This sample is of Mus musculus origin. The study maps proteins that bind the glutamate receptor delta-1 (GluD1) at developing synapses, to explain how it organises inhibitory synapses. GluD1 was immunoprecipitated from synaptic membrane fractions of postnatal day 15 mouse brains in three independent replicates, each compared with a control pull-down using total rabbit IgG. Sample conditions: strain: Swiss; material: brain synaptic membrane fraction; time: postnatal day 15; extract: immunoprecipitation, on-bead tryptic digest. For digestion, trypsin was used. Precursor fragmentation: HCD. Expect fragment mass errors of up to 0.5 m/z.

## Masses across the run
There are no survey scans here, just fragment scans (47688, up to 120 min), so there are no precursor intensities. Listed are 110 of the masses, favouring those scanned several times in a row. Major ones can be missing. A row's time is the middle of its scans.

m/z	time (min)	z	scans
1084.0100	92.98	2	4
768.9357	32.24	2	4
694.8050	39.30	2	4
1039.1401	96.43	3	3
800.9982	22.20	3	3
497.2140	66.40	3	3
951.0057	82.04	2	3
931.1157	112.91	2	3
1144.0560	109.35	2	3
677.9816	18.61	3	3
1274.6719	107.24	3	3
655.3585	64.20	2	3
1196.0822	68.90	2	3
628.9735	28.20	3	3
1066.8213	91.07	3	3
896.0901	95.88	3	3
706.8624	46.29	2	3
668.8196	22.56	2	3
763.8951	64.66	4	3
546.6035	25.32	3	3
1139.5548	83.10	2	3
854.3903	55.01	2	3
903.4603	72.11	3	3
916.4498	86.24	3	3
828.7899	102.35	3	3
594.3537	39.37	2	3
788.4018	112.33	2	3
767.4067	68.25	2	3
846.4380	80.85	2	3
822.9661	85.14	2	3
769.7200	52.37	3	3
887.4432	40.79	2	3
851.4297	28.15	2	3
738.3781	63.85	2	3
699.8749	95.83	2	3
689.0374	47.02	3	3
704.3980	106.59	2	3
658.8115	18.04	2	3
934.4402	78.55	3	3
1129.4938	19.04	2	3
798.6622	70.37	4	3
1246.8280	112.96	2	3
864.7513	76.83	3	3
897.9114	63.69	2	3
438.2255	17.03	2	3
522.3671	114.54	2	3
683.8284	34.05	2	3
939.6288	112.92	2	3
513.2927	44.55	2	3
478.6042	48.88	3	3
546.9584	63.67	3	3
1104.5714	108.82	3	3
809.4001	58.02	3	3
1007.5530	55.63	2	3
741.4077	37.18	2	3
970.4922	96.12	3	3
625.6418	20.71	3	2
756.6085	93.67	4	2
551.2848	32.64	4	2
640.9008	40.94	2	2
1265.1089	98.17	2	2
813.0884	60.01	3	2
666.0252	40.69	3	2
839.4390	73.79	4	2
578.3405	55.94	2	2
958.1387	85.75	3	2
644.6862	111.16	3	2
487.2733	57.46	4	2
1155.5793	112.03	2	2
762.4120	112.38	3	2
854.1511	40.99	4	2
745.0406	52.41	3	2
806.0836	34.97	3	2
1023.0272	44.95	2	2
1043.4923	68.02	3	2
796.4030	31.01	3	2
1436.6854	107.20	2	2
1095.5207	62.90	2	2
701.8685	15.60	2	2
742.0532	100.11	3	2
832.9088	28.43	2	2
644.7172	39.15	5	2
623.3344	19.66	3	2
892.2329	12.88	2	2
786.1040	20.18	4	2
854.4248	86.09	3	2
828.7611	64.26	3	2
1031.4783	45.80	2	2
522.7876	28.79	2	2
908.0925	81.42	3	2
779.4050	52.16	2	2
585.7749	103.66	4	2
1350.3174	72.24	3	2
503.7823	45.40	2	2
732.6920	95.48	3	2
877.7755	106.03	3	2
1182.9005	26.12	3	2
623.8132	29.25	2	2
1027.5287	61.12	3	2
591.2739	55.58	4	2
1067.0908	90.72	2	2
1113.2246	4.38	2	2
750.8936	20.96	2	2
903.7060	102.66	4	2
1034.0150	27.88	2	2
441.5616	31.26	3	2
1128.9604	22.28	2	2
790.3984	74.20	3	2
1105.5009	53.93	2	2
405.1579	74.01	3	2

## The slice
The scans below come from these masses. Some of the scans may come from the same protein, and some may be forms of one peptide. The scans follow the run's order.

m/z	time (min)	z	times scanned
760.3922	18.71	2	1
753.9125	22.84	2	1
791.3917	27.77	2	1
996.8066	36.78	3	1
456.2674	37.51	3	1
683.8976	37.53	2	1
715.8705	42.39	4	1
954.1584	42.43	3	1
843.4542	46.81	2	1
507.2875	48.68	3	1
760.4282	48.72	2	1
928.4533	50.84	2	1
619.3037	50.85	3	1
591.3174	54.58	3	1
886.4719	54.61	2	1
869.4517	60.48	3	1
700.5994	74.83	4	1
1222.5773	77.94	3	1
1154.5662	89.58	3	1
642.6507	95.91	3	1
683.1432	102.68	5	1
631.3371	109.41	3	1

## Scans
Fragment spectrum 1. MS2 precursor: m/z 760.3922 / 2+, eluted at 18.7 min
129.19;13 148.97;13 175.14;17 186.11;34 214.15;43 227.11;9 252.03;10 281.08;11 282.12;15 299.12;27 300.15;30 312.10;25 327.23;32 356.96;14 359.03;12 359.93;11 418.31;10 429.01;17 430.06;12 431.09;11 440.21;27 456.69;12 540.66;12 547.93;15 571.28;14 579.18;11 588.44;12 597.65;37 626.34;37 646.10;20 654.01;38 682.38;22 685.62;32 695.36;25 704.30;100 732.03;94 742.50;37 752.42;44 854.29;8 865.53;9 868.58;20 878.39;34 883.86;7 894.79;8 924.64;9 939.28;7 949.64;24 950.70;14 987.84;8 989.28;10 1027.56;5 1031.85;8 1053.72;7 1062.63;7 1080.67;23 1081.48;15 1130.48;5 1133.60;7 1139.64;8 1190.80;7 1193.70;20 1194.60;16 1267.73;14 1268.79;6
Peaks accounted for: 175.14 (y1) | 186.11 (a2) | 214.15 (b2) | 299.12 (a3) | 312.10 (y2) | 327.23 (b3) | 440.21 (b4) | 571.28 (b5) | 597.65 (y10^2) | 626.34 (y5) | 654.01 (y11^2) | 878.39 (y7) | 949.64 (y8) | 950.70 (y8 M+1) | 1080.67 (y9) | 1081.48 (y9 M+1) | 1190.80 (b11-H2O) | 1193.70 (y10) | 1194.60 (y10 M+1)
Interpretation: NVILMAHDGKEHR (high)
Protein: WD repeat-containing protein 7 (Wdr7, Q920I9)

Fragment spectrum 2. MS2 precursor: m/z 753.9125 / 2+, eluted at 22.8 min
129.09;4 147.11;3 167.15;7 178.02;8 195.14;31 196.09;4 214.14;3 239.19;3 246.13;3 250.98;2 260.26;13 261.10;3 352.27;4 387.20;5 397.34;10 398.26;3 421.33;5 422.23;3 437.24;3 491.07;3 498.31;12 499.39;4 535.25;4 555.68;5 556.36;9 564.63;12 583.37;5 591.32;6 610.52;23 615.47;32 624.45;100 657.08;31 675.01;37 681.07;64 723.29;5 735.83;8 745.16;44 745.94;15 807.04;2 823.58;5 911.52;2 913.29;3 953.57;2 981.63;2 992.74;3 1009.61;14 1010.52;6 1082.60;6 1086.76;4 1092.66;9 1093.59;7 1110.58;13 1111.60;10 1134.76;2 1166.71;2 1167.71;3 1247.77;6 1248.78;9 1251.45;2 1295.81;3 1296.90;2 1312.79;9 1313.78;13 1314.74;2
Peaks accounted for: 129.09 (y1-H2O) | 147.11 (y1) | 167.15 (a2) | 195.14 (b2) | 260.26 (y2) | 397.34 (y3) | 398.26 (y3 M+1) | 421.33 (b4) | 498.31 (y4) | 499.39 (y4 M+1) | 615.47 (b11-H2O^2) | 624.45 (b11^2) | 657.08 (y11^2) | 681.07 (b12^2) | 745.16 (p-H2O^2) | 823.58 (b7) | 981.63 (a9) | 1009.61 (b9) | 1010.52 (b9 M+1) | 1082.60 (a10) | 1086.76 (y9) | 1092.66 (b10-H2O) | 1110.58 (b10) | 1111.60 (b10 M+1) | 1247.77 (b11) | 1295.81 (y11-NH3) | 1296.90 (y11-NH3 M+1) | 1312.79 (y11)
Interpretation: GHPERVFSVTHIK (high)
Protein: Synaptic vesicle glycoprotein 2A (Sv2a, Q9JIS5)

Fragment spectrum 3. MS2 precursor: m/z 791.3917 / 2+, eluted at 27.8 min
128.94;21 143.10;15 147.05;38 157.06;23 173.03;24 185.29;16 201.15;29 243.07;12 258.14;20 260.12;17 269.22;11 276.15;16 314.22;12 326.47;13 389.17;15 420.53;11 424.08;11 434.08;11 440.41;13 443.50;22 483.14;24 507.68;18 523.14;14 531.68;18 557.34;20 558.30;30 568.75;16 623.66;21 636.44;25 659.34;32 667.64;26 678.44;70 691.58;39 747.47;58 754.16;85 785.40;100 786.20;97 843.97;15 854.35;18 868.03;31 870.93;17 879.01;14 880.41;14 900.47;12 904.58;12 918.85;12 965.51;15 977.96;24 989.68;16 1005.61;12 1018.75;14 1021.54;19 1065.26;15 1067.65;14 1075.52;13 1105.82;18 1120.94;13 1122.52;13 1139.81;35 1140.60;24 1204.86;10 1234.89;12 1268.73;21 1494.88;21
Peaks accounted for: 147.05 (y1) | 173.03 (a2) | 201.15 (b2) | 258.14 (y2-H2O) | 276.15 (y2) | 314.22 (b3) | 389.17 (y3) | 443.50 (b4) | 659.34 (y5) | 691.58 (y11^2) | 1021.54 (y8-NH3) | 1139.81 (y9) | 1268.73 (y10)
Interpretation: AEIETEYSRNLEK (high)
Protein: SLIT-ROBO Rho GTPase-activating protein 1 (Srgap1, Q91Z69)

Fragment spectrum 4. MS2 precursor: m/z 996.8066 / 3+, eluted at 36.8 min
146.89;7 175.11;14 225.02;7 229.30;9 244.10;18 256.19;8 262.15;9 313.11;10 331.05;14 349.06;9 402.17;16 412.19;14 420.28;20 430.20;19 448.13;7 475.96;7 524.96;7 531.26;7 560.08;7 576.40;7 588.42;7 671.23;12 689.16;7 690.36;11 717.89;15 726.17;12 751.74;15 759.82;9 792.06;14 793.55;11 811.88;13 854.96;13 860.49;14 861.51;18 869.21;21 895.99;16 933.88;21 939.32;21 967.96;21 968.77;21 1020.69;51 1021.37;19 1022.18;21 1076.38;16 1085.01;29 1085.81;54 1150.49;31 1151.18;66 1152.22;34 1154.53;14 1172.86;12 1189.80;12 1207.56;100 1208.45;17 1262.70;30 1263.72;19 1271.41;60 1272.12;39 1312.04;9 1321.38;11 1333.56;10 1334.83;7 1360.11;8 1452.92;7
Peaks accounted for: 175.11 (b2) | 244.10 (b3-H2O) | 262.15 (b3) | 331.05 (b4-H2O) | 349.06 (b4) | 402.17 (y3) | 420.28 (a5) | 430.20 (b5-H2O) | 448.13 (b5) | 576.40 (b6) | 671.23 (b7-H2O) | 689.16 (b7) | 717.89 (y12^2 or y19-H2O^3) | 869.21 (y15^2) | 933.88 (y16^2) | 967.96 (y26^3 or y17-H2O^2) | 1020.69 (y18^2) | 1085.01 (y19^2) | 1150.49 (y20^2) | 1207.56 (y21^2) | 1271.41 (y22^2) | 1333.56 (y11) | 1334.83 (b25-H2O^2)
Interpretation: SSSSVQLMESSESTNTTIEDEDTKVRK (high)
Protein: a variant or close relative of Calcium/calmodulin-dependent protein kinase type II subunit alpha (Camk2a, P11798)

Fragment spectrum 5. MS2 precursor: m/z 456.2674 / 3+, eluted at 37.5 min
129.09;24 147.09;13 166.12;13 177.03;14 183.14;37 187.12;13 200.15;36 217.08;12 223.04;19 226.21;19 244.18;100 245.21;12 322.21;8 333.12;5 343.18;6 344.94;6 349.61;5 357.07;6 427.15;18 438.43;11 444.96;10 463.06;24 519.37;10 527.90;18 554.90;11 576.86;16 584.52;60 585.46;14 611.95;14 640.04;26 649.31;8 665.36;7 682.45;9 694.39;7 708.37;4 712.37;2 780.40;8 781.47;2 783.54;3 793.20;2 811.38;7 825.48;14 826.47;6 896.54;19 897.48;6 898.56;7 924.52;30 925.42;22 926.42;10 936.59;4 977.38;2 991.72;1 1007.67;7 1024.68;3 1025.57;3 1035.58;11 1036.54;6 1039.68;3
Peaks accounted for: 129.09 (y1-H2O) | 147.09 (y1) | 183.14 (b2-NH3) | 200.15 (b2) | 226.21 (y2-H2O) | 244.18 (y2) | 343.18 (y3) | 438.43 (b8-H2O^2) | 527.90 (y9^2) | 584.52 (y10^2) | 1024.68 (b9)
Interpretation: AQLEVRPVMVPK (high)
Protein: Roundabout homolog 1 (Robo1, O89026)

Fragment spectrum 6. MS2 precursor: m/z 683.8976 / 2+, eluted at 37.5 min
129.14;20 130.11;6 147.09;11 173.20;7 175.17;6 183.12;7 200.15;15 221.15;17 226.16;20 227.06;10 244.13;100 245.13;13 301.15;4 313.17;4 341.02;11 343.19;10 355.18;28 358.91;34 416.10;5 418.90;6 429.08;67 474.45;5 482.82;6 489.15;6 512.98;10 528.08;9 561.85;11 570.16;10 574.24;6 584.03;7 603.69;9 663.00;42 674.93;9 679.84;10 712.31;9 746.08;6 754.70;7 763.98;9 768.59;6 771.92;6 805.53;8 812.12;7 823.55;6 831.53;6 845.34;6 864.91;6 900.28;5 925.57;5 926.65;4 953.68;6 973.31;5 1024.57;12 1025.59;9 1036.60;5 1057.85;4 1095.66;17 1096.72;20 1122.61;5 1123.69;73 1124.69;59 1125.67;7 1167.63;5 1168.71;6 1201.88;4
Same neutral mass as scan 5, at another charge and at about the same time. Recurring here: that scan's b2, b9, y1, y2, y3 and y9^2.
Peaks accounted for: 129.14 (y1-H2O) | 147.09 (y1) | 183.12 (b2-NH3) | 200.15 (b2) | 226.16 (y2-H2O) | 244.13 (y2) | 313.17 (b3) | 343.19 (y3) | 512.98 (b9^2) | 528.08 (y9^2) | 674.93 (p-H2O^2) | 925.57 (y8) | 926.65 (y8 M+1) | 1024.57 (b9) | 1025.59 (b9 M+1) | 1036.60 (y9-H2O) | 1095.66 (a10) | 1123.69 (b10) | 1124.69 (b10 M+1) | 1167.63 (y10)
Interpretation: AQLEVRPVMVPK (high)
Protein: Roundabout homolog 1 (Robo1, O89026)

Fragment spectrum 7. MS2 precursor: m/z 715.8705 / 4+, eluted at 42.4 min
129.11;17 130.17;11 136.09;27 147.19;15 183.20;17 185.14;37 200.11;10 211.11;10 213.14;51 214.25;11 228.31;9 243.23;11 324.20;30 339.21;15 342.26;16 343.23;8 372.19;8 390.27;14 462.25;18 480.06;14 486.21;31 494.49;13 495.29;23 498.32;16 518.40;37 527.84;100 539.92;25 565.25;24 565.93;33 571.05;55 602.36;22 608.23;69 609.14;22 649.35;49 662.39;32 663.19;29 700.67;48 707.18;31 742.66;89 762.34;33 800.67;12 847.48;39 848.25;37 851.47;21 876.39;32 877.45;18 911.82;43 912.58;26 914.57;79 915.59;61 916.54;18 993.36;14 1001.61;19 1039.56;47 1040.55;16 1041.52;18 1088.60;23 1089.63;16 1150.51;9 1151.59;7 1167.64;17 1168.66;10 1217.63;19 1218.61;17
Peaks accounted for: 129.11 (y1-H2O) | 136.09 (imm Y) | 147.19 (y1) | 243.23 (y2-H2O) | 324.20 (b2) | 372.19 (y3-NH3) | 518.40 (y4) | 527.84 (b14^3) | 608.23 (b16^3) | 649.35 (y5) | 700.67 (b18^3) | 707.18 (b12^2) | 742.66 (b13^2) | 762.34 (y6) | 847.48 (b15^2) | 876.39 (y7) | 877.45 (y7 M+1) | 911.82 (b16^2) | 993.36 (b17^2) | 1039.56 (y8) | 1040.55 (y8 M+1) | 1150.51 (y9-NH3) | 1151.59 (y9-NH3 M+1) | 1167.64 (y9) | 1168.66 (y9 M+1)
Interpretation: HWKPPGQQKPEVAPIQYNIMEQNK (high)
Protein: Roundabout homolog 1 (Robo1, O89026)

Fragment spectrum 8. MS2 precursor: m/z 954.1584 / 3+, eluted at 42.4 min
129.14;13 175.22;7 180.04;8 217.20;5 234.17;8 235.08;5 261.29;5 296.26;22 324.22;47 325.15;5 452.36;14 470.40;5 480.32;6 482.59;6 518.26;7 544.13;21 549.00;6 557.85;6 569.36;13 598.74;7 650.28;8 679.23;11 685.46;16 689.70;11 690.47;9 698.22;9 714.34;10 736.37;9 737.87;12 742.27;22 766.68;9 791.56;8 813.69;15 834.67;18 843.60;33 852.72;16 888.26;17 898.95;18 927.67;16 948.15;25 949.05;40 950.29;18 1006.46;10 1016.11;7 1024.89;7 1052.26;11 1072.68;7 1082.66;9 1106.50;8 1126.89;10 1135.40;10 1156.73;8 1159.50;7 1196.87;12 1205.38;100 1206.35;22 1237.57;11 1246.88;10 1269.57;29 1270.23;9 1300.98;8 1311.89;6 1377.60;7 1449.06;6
The same neutral mass as scan 7, at another charge and at about the same time. The peaks in common include that scan's b2, b13^2 and y4.
Peaks accounted for: 129.14 (y1-H2O) | 261.29 (y2) | 296.26 (a2) | 324.22 (b2) | 452.36 (b3) | 480.32 (b8^2) | 518.26 (y4) | 685.46 (b6-H2O) | 698.22 (b12-H2O^2 or b12-NH3^2) | 742.27 (b13^2) | 948.15 (p-H2O^3) | 1106.50 (b19^2) | 1205.38 (y21^2) | 1269.57 (y22^2) | 1300.98 (b22^2) | 1377.60 (y11)
Interpretation: HWKPPGQQKPEVAPIQYNIMEQNK (fairly high)
Protein: Roundabout homolog 1 (Robo1, O89026)

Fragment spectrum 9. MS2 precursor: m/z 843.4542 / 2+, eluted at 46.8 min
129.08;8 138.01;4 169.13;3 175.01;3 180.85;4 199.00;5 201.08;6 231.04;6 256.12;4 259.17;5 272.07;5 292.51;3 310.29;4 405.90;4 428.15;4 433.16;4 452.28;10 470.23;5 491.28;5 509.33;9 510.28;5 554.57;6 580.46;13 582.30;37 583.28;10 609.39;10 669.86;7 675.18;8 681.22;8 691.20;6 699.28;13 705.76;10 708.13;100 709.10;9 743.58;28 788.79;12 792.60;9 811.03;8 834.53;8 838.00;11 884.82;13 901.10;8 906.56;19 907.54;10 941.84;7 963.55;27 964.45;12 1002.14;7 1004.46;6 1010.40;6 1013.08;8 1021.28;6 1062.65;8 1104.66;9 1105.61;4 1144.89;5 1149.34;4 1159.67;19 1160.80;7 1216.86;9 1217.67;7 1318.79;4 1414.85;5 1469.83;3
Peaks accounted for: 175.01 (y1) | 201.08 (b2) | 256.12 (y2-H2O) | 272.07 (b3) | 428.15 (y4) | 452.28 (b5-H2O) | 470.23 (b5) | 509.33 (b6-H2O) | 580.46 (y13^2) | 582.30 (y6) | 583.28 (y6 M+1) | 708.13 (y16^2) | 743.58 (y17^2) | 834.53 (p-H2O^2) | 906.56 (y10) | 907.54 (y10 M+1) | 963.55 (y11) | 964.45 (y11 M+1) | 1062.65 (y12) | 1104.66 (b13) | 1105.61 (b13 M+1) | 1159.67 (y13) | 1160.80 (y13 M+1) | 1216.86 (y14) | 1217.67 (y14 M+1) | 1414.85 (y16)
Interpretation: EAAPTGPVGPGAVPGPGVR (high)
Protein: Neuronal tyrosine-phosphorylated phosphoinositide-3-kinase adapter 1 (Nyap1, Q6PFX7)

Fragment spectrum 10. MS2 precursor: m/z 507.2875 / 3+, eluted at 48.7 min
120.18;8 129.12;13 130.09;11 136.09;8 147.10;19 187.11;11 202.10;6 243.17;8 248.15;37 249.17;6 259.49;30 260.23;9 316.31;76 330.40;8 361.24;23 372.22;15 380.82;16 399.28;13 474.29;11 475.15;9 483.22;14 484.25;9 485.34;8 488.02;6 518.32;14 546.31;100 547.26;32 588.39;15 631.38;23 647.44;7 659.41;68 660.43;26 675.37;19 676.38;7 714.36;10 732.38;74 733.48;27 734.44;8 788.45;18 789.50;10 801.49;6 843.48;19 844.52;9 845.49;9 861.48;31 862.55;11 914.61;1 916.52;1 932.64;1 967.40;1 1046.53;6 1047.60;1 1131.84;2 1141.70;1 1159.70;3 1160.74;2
Peaks accounted for: 120.18 (imm F) | 129.12 (y1-H2O) | 136.09 (b2^2) | 147.10 (y1) | 248.15 (y2) | 330.40 (b5^2) | 361.24 (y3) | 399.28 (b3) | 474.29 (y4) | 488.02 (y9^2) | 518.32 (a4) | 546.31 (b4) | 547.26 (b4 M+1) | 588.39 (y5) | 631.38 (a5) | 659.41 (b5) | 660.43 (b5 M+1) | 675.37 (y6) | 676.38 (y6 M+1) | 732.38 (y7) | 733.48 (y7 M+1) | 788.45 (b6) | 789.50 (b6 M+1) | 843.48 (y8-H2O) | 844.52 (y8-H2O M+1) | 861.48 (y8) | 862.55 (y8 M+1) | 1046.53 (b9) | 1047.60 (b9 M+1) | 1159.70 (b10) | 1160.74 (b10 M+1)
Interpretation: LREFLEGSNLITK (high)
Protein: SLIT-ROBO Rho GTPase-activating protein 1 (Srgap1, Q91Z69)

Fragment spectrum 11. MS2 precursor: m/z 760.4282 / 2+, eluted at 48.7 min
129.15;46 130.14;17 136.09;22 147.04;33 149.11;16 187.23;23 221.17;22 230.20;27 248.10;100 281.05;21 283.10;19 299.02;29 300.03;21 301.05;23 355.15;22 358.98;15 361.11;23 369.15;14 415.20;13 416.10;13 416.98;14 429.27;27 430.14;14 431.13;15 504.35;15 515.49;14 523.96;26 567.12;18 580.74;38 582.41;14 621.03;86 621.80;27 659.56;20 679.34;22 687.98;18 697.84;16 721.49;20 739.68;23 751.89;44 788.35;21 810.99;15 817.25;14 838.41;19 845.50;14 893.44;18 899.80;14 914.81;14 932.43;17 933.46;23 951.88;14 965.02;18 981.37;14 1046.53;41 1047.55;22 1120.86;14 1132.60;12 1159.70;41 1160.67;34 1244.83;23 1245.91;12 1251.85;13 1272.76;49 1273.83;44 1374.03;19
Same neutral mass as scan 10, in a different charge state and at about the same time. Recurring here: scan 10's b5, b6, b9, b10, y1, y2 and y3.
Peaks accounted for: 129.15 (y1-H2O) | 147.04 (y1) | 230.20 (y2-H2O) | 248.10 (y2) | 361.11 (y3) | 431.13 (y8^2) | 523.96 (b9^2) | 580.74 (b10^2) | 659.56 (b5) | 788.35 (b6) | 845.50 (b7) | 932.43 (b8) | 1046.53 (b9) | 1047.55 (b9 M+1) | 1159.70 (b10) | 1160.67 (b10 M+1) | 1272.76 (b11) | 1273.83 (b11 M+1)
Interpretation: LREFLEGSNLITK (high)
Protein: SLIT-ROBO Rho GTPase-activating protein 1 (Srgap1, Q91Z69)

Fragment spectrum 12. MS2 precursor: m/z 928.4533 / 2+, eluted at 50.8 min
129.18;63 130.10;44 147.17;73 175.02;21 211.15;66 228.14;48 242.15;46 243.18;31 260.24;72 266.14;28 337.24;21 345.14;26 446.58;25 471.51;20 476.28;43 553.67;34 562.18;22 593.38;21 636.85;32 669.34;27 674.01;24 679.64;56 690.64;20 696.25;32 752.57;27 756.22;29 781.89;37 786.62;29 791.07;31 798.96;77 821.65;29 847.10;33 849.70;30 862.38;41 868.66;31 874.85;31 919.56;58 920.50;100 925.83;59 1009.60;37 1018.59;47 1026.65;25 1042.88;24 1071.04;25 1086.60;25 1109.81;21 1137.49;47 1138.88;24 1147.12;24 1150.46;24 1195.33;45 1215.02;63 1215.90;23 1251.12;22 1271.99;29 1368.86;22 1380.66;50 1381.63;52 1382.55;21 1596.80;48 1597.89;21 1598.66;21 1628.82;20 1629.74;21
Peaks accounted for: 129.18 (y1-H2O) | 147.17 (y1) | 211.15 (b2-NH3) | 228.14 (b2) | 242.15 (y2-H2O) | 260.24 (y2) | 476.28 (y4) | 562.18 (y10^2) | 798.96 (b14^2) | 862.38 (b7) | 919.56 (p-H2O^2) | 1009.60 (b8) | 1137.49 (b9) | 1380.66 (b12) | 1381.63 (b12 M+1) | 1596.80 (b14) | 1597.89 (b14 M+1) | 1628.82 (y14) | 1629.74 (y14 M+1)
Interpretation: ARPFFNEFQGADSEIK (high)
Protein: Roundabout homolog 1 (Robo1, O89026)

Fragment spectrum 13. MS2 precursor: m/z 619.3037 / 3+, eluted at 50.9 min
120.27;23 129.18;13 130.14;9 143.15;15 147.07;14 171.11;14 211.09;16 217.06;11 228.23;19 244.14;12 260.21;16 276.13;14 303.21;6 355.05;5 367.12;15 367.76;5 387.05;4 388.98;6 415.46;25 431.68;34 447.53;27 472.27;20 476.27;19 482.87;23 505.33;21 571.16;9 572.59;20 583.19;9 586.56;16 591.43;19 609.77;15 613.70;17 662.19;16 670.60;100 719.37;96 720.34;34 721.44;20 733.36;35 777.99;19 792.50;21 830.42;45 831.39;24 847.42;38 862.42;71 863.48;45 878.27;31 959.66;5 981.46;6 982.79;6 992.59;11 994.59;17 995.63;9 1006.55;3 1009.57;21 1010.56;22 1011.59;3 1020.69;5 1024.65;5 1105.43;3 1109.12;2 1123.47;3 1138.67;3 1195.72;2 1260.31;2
The same neutral mass as scan 12, at another charge and at about the same time. Recurring here: that scan's b2, b7, b8, y1, y2 and y4.
Peaks accounted for: 129.18 (y1-H2O) | 147.07 (y1) | 211.09 (b2-NH3) | 228.23 (b2) | 260.21 (y2) | 367.12 (b6^2) | 431.68 (b7^2) | 472.27 (b4) | 476.27 (y4) | 505.33 (b8^2) | 591.43 (y5 or a5) | 613.70 (p-H2O^3) | 719.37 (y7) | 720.34 (y7 M+1) | 733.36 (b6) | 830.42 (y8-NH3) | 831.39 (y8-NH3 M+1) | 847.42 (y8) | 862.42 (b7) | 863.48 (b7 M+1) | 994.59 (y9) | 995.63 (y9 M+1) | 1009.57 (b8) | 1105.43 (y10-H2O) | 1123.47 (y10)
Interpretation: ARPFFNEFQGADSEIK (high)
Protein: Roundabout homolog 1 (Robo1, O89026)

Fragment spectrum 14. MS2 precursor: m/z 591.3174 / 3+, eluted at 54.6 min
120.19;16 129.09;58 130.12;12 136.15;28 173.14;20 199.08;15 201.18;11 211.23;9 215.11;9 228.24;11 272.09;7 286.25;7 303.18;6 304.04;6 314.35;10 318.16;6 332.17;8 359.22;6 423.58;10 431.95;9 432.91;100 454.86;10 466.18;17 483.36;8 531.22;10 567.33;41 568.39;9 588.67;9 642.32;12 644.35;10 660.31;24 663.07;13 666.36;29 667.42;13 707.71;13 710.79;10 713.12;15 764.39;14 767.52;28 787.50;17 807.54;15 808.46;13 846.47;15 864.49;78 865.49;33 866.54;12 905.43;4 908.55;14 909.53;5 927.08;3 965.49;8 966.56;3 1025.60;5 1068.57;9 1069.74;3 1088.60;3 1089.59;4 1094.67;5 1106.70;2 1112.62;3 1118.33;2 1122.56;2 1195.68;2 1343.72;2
Peaks accounted for: 120.19 (imm F) | 136.15 (imm Y) | 211.23 (b2-NH3) | 228.24 (b2) | 286.25 (y2-NH3) | 303.18 (y2) | 432.91 (y7^2) | 454.86 (b8^2) | 466.18 (y3) | 483.36 (y8^2) | 567.33 (y4) | 568.39 (y4 M+1) | 642.32 (b6-H2O) | 660.31 (b6) | 666.36 (y5) | 667.42 (y5 M+1) | 767.52 (y6) | 807.54 (b7) | 846.47 (y7-H2O) | 864.49 (y7) | 865.49 (y7 M+1) | 908.55 (b8) | 909.53 (b8 M+1) | 965.49 (y8) | 966.56 (y8 M+1) | 1088.60 (b10-H2O) | 1089.59 (b10-NH3) | 1094.67 (y9-H2O) | 1106.70 (b10) | 1112.62 (y9) | 1195.68 (y10-H2O) | 1343.72 (y11-NH3)
Interpretation: KVPSFTFTPTVTYQR (high)
Protein: Roundabout homolog 1 (Robo1, O89026)

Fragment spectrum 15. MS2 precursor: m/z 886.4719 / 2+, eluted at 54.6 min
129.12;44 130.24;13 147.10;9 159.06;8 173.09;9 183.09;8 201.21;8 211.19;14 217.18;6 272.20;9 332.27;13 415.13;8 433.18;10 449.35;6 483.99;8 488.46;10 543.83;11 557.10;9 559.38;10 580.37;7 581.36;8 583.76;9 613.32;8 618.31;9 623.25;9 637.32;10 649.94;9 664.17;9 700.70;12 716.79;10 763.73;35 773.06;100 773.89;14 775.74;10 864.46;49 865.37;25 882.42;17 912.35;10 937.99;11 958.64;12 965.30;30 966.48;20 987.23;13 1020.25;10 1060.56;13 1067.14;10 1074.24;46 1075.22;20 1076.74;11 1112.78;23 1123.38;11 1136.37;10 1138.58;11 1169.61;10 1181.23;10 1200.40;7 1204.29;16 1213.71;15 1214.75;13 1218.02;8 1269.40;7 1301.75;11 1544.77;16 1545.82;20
Same neutral mass as scan 14, at another charge and at about the same time. The peaks in common include scan 14's y7, y8 and y9.
Peaks accounted for: 211.19 (b2-NH3) | 449.35 (y3-NH3) | 557.10 (y9^2) | 559.38 (b5) | 773.06 (y13^2) | 864.46 (y7) | 865.37 (y7 M+1) | 965.30 (y8) | 966.48 (y8 M+1) | 1112.78 (y9) | 1213.71 (y10) | 1214.75 (y10 M+1) | 1544.77 (y13)
Interpretation: KVPSFTFTPTVTYQR (fairly high)
Protein: Roundabout homolog 1 (Robo1, O89026)

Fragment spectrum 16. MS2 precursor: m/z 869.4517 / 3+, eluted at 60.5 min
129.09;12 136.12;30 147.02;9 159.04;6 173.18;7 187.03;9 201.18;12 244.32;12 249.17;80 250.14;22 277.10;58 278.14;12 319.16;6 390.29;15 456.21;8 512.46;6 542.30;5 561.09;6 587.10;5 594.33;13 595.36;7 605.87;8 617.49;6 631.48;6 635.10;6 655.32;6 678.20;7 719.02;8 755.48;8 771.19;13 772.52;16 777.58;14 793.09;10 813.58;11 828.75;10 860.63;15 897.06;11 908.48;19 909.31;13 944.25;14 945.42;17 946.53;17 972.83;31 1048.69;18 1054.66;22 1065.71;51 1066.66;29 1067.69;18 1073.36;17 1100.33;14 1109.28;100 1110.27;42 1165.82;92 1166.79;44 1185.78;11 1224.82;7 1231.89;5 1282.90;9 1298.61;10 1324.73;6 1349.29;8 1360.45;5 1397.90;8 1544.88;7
Peaks accounted for: 129.09 (y1-H2O) | 136.12 (imm Y) | 147.02 (y1) | 249.17 (a2) | 277.10 (b2) | 319.16 (y3) | 390.29 (b3) | 456.21 (y4) | 587.10 (y16^3) | 655.32 (b13^2) | 777.58 (y23^3) | 908.48 (y17^2) | 944.25 (y18^2) | 972.83 (y19^2) | 1065.71 (y21^2) | 1109.28 (y22^2) | 1165.82 (y23^2) | 1185.78 (y11) | 1298.61 (y12) | 1397.90 (y13) | 1544.88 (y14)
Interpretation: YILSGEGAGTIFVIDDKSGNIHATK (high)
Protein: Cadherin-11 (Cdh11, P55288)

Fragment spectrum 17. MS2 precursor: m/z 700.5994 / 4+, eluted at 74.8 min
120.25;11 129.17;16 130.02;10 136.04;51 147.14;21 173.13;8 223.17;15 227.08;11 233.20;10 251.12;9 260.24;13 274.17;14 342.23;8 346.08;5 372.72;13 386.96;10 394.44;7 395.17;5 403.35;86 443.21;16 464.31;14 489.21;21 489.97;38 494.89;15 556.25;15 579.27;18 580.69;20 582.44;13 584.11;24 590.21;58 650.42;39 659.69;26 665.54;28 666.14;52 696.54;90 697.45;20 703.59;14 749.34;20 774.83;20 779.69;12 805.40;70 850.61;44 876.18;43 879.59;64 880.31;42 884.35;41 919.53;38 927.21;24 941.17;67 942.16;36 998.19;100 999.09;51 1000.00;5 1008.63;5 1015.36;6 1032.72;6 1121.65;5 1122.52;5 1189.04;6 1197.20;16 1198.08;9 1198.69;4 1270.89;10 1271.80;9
Peaks accounted for: 120.25 (imm F) | 129.17 (y1-H2O) | 136.04 (imm Y) | 147.14 (y1) | 223.17 (a2) | 251.12 (b2) | 260.24 (y2) | 346.08 (b3-H2O) | 386.96 (b6^2) | 403.35 (y7^2) | 464.31 (y4) | 494.89 (b8^2) | 579.27 (y5) | 590.21 (b14^3) | 779.69 (b19^3) | 805.40 (y7) | 879.59 (y22^3) | 884.35 (b14^2) | 919.53 (y8) | 941.17 (b15^2) | 998.19 (b16^2) | 1015.36 (y9-NH3) | 1032.72 (y9) | 1197.20 (b20^2) | 1198.69 (b10-H2O) | 1270.89 (b21^2)
Interpretation: YSIDRHTDLDRFFTINPEDGFIK (high)
Protein: Cadherin-11 (Cdh11, P55288)

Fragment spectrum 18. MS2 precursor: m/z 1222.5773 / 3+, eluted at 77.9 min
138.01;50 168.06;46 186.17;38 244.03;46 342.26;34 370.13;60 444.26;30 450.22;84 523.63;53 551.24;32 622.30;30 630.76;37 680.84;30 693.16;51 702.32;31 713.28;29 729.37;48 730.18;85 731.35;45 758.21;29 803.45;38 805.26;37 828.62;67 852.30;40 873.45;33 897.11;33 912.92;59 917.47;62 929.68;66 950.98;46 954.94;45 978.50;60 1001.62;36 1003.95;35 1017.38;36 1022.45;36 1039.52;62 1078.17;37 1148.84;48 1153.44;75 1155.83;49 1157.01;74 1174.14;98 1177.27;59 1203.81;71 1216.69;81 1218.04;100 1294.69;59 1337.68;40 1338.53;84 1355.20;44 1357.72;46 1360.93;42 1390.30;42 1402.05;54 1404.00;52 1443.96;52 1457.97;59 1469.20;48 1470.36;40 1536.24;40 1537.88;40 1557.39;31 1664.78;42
Peaks accounted for: 450.22 (y4) | 622.30 (y6) | 693.16 (y7) | 713.28 (b7-NH3) | 730.18 (b7) | 731.35 (b7 M+1) | 978.50 (y10) | 1153.44 (y22^2) | 1203.81 (y23^2) | 1216.69 (p-H2O^3) | 1337.68 (y13) | 1402.05 (b26^2)
Interpretation: FVNPSGQPTPYATTQLIQANLSNNMNNGAGDSSEK (fairly high)
Protein: Roundabout homolog 1 (Robo1, O89026)

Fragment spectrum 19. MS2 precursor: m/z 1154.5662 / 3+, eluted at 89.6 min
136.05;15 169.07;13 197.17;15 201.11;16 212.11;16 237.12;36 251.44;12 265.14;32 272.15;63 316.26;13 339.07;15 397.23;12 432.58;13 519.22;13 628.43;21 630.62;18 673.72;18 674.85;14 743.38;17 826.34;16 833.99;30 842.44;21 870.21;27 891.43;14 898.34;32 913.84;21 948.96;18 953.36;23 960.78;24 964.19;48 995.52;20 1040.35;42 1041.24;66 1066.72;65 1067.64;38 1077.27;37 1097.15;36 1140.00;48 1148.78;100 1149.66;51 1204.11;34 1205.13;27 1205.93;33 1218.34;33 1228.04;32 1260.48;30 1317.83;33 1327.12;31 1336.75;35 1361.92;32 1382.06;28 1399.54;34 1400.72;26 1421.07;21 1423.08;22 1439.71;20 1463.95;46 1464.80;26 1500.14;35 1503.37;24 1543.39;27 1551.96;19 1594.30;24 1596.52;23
Peaks accounted for: 136.05 (imm Y) | 201.11 (y3^2) | 237.12 (a2) | 265.14 (b2) | 272.15 (y2) | 628.43 (y5) | 743.38 (y6) | 842.44 (y7) | 898.34 (b15^2) | 1040.35 (b18^2) | 1066.72 (y28^3) | 1097.15 (b19^2) | 1140.00 (y20^2) | 1148.78 (p-H2O^3) | 1204.11 (y21^2) | 1218.34 (b21^2) | 1260.48 (y22^2) | 1317.83 (y23^2) | 1399.54 (y24^2) | 1463.95 (y25^2)
Interpretation: TYLSAEYNLETSRHEGLDIIENAVDNLEPR (high)
Protein: SLIT-ROBO Rho GTPase-activating protein 1 (Srgap1, Q91Z69)

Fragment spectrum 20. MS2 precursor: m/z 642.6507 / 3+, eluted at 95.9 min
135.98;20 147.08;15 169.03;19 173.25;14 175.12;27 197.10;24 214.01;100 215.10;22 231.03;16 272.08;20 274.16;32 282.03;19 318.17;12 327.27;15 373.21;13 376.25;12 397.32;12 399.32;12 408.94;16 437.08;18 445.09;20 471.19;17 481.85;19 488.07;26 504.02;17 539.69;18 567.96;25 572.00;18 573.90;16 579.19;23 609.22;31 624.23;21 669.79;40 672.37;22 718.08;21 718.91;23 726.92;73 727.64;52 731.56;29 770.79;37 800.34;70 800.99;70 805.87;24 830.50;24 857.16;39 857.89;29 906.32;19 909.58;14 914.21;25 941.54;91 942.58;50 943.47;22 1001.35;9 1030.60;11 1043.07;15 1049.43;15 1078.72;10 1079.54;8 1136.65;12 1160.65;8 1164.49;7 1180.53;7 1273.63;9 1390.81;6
Peaks accounted for: 175.12 (y1) | 197.10 (b2-NH3) | 214.01 (b2) | 274.16 (y2) | 327.27 (b3) | 471.19 (y7^2) | 539.69 (y8^2) | 669.79 (y11^2) | 726.92 (y12^2) | 800.34 (y13^2) | 857.16 (y14^2) | 914.21 (y15^2) | 941.54 (y7) | 942.58 (y7 M+1) | 1078.72 (y8) | 1079.54 (y8 M+1)
Interpretation: VNIFDMAGHPFFFEVR (high)
Protein: DnaJ homolog subfamily C member 27 (Dnajc27, Q8CFP6)

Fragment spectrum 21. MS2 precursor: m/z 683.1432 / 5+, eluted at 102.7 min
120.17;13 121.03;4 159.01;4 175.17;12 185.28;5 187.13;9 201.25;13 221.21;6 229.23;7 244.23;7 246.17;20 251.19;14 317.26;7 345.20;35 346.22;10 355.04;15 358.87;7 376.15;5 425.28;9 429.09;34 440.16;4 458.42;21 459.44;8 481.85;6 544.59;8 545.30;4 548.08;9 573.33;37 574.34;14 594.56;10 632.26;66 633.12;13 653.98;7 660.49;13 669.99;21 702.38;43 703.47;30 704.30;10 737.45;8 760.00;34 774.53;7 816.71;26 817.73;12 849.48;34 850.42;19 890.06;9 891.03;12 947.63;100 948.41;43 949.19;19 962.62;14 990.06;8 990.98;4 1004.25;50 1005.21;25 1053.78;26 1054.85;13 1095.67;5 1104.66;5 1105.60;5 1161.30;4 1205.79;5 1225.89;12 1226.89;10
Peaks accounted for: 120.17 (imm F) | 175.17 (y1) | 229.23 (y2-NH3) | 246.17 (y2) | 251.19 (b2) | 345.20 (y3) | 425.28 (a4 or y7^2) | 458.42 (y4) | 459.44 (y4 M+1) | 481.85 (y8^2) | 573.33 (y5) | 574.34 (y5 M+1) | 632.26 (b16^3) | 653.98 (y12^2) | 669.99 (b17^3) | 702.38 (y6) | 760.00 (b13^2 or y14^2) | 816.71 (b14^2) | 849.48 (y7) | 850.42 (y7 M+1) | 890.06 (b15^2) | 891.03 (y16^2) | 947.63 (y17^2 or b16^2) | 962.62 (y8) | 1004.25 (y18^2 or b17^2) | 1053.78 (b18^2) | 1161.30 (b21^2) | 1205.79 (y11) | 1225.89 (b22^2)
Interpretation: LHDSISEEGHHYLIFDLVTGGELFEDIVAR (high)
Protein: Calcium/calmodulin-dependent protein kinase type II subunit alpha (Camk2a, P11798)

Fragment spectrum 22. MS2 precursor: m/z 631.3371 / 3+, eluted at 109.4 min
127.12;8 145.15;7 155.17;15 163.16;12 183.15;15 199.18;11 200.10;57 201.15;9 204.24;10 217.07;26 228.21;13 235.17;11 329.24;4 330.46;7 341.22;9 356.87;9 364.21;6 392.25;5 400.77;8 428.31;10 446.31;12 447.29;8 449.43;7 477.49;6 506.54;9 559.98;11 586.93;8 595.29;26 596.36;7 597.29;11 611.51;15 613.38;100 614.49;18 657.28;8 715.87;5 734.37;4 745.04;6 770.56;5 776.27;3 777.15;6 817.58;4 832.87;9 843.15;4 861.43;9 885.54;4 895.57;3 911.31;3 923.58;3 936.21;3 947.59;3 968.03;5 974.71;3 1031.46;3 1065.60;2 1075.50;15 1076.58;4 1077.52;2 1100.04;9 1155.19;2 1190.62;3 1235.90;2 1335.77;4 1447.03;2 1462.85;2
Peaks accounted for: 200.10 (a2) | 204.24 (y2) | 228.21 (b2) | 341.22 (y3 or b3) | 428.31 (b4) | 446.31 (y11^3) | 595.29 (y10^2) | 817.58 (b7) | 832.87 (y14^2) | 861.43 (y7) | 1031.46 (b9) | 1075.50 (y9) | 1076.58 (y9 M+1) | 1335.77 (y11)
Interpretation: NILSEFITIEMLFHGK (high)
Protein: CBY1-interacting BAR domain-containing protein 1 (Cibar1, Q8BP22)

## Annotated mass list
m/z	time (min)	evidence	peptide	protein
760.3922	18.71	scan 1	NVILMAHDGKEHR	Wdr7
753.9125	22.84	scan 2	GHPERVFSVTHIK	Sv2a
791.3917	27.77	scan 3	AEIETEYSRNLEK	Srgap1
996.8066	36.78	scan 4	SSSSVQLMESSESTNTTIEDEDTKVRK	a variant or close relative of Camk2a
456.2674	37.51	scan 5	AQLEVRPVMVPK	Robo1
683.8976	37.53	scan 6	AQLEVRPVMVPK	Robo1
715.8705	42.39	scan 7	HWKPPGQQKPEVAPIQYNIMEQNK	Robo1
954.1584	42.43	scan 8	HWKPPGQQKPEVAPIQYNIMEQNK	Robo1
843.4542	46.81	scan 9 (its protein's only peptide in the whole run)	EAAPTGPVGPGAVPGPGVR	Nyap1 (rests on one peptide)
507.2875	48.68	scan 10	LREFLEGSNLITK	Srgap1
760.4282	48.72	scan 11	LREFLEGSNLITK	Srgap1
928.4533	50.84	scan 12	ARPFFNEFQGADSEIK	Robo1
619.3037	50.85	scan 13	ARPFFNEFQGADSEIK	Robo1
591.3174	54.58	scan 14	KVPSFTFTPTVTYQR	Robo1
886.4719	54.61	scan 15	KVPSFTFTPTVTYQR	Robo1
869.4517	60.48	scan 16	YILSGEGAGTIFVIDDKSGNIHATK	Cdh11
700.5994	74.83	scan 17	YSIDRHTDLDRFFTINPEDGFIK	Cdh11
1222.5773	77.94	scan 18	FVNPSGQPTPYATTQLIQANLSNNMNNGAGDSSEK	Robo1
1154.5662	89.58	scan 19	TYLSAEYNLETSRHEGLDIIENAVDNLEPR	Srgap1
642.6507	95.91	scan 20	VNIFDMAGHPFFFEVR	Dnajc27
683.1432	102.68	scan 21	LHDSISEEGHHYLIFDLVTGGELFEDIVAR	Camk2a
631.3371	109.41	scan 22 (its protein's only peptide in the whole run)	NILSEFITIEMLFHGK	Cibar1 (rests on one peptide)

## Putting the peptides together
- Scans 3, 10, 11 and 19: 3 peptides of SLIT-ROBO Rho GTPase-activating protein 1 (Srgap1, Q91Z69). These scans cover residues 57-69, 283-312 and 443-455 of its 1062 residues.
- Scans 4 and 21: 2 peptides of Calcium/calmodulin-dependent protein kinase type II subunit alpha (Camk2a, P11798) or of its close relatives.
- Scans 5, 6, 7, 8, 12, 13, 14, 15 and 18: 5 peptides of Roundabout homolog 1 (Robo1, O89026). These scans cover residues 712-727, 898-912, 1024-1082 and 1460-1471 of its 1612 residues.
- Scans 16 and 17: 2 peptides of Cadherin-11 (Cdh11, P55288). These scans cover residues 90-114 and 419-441 of its 796 residues.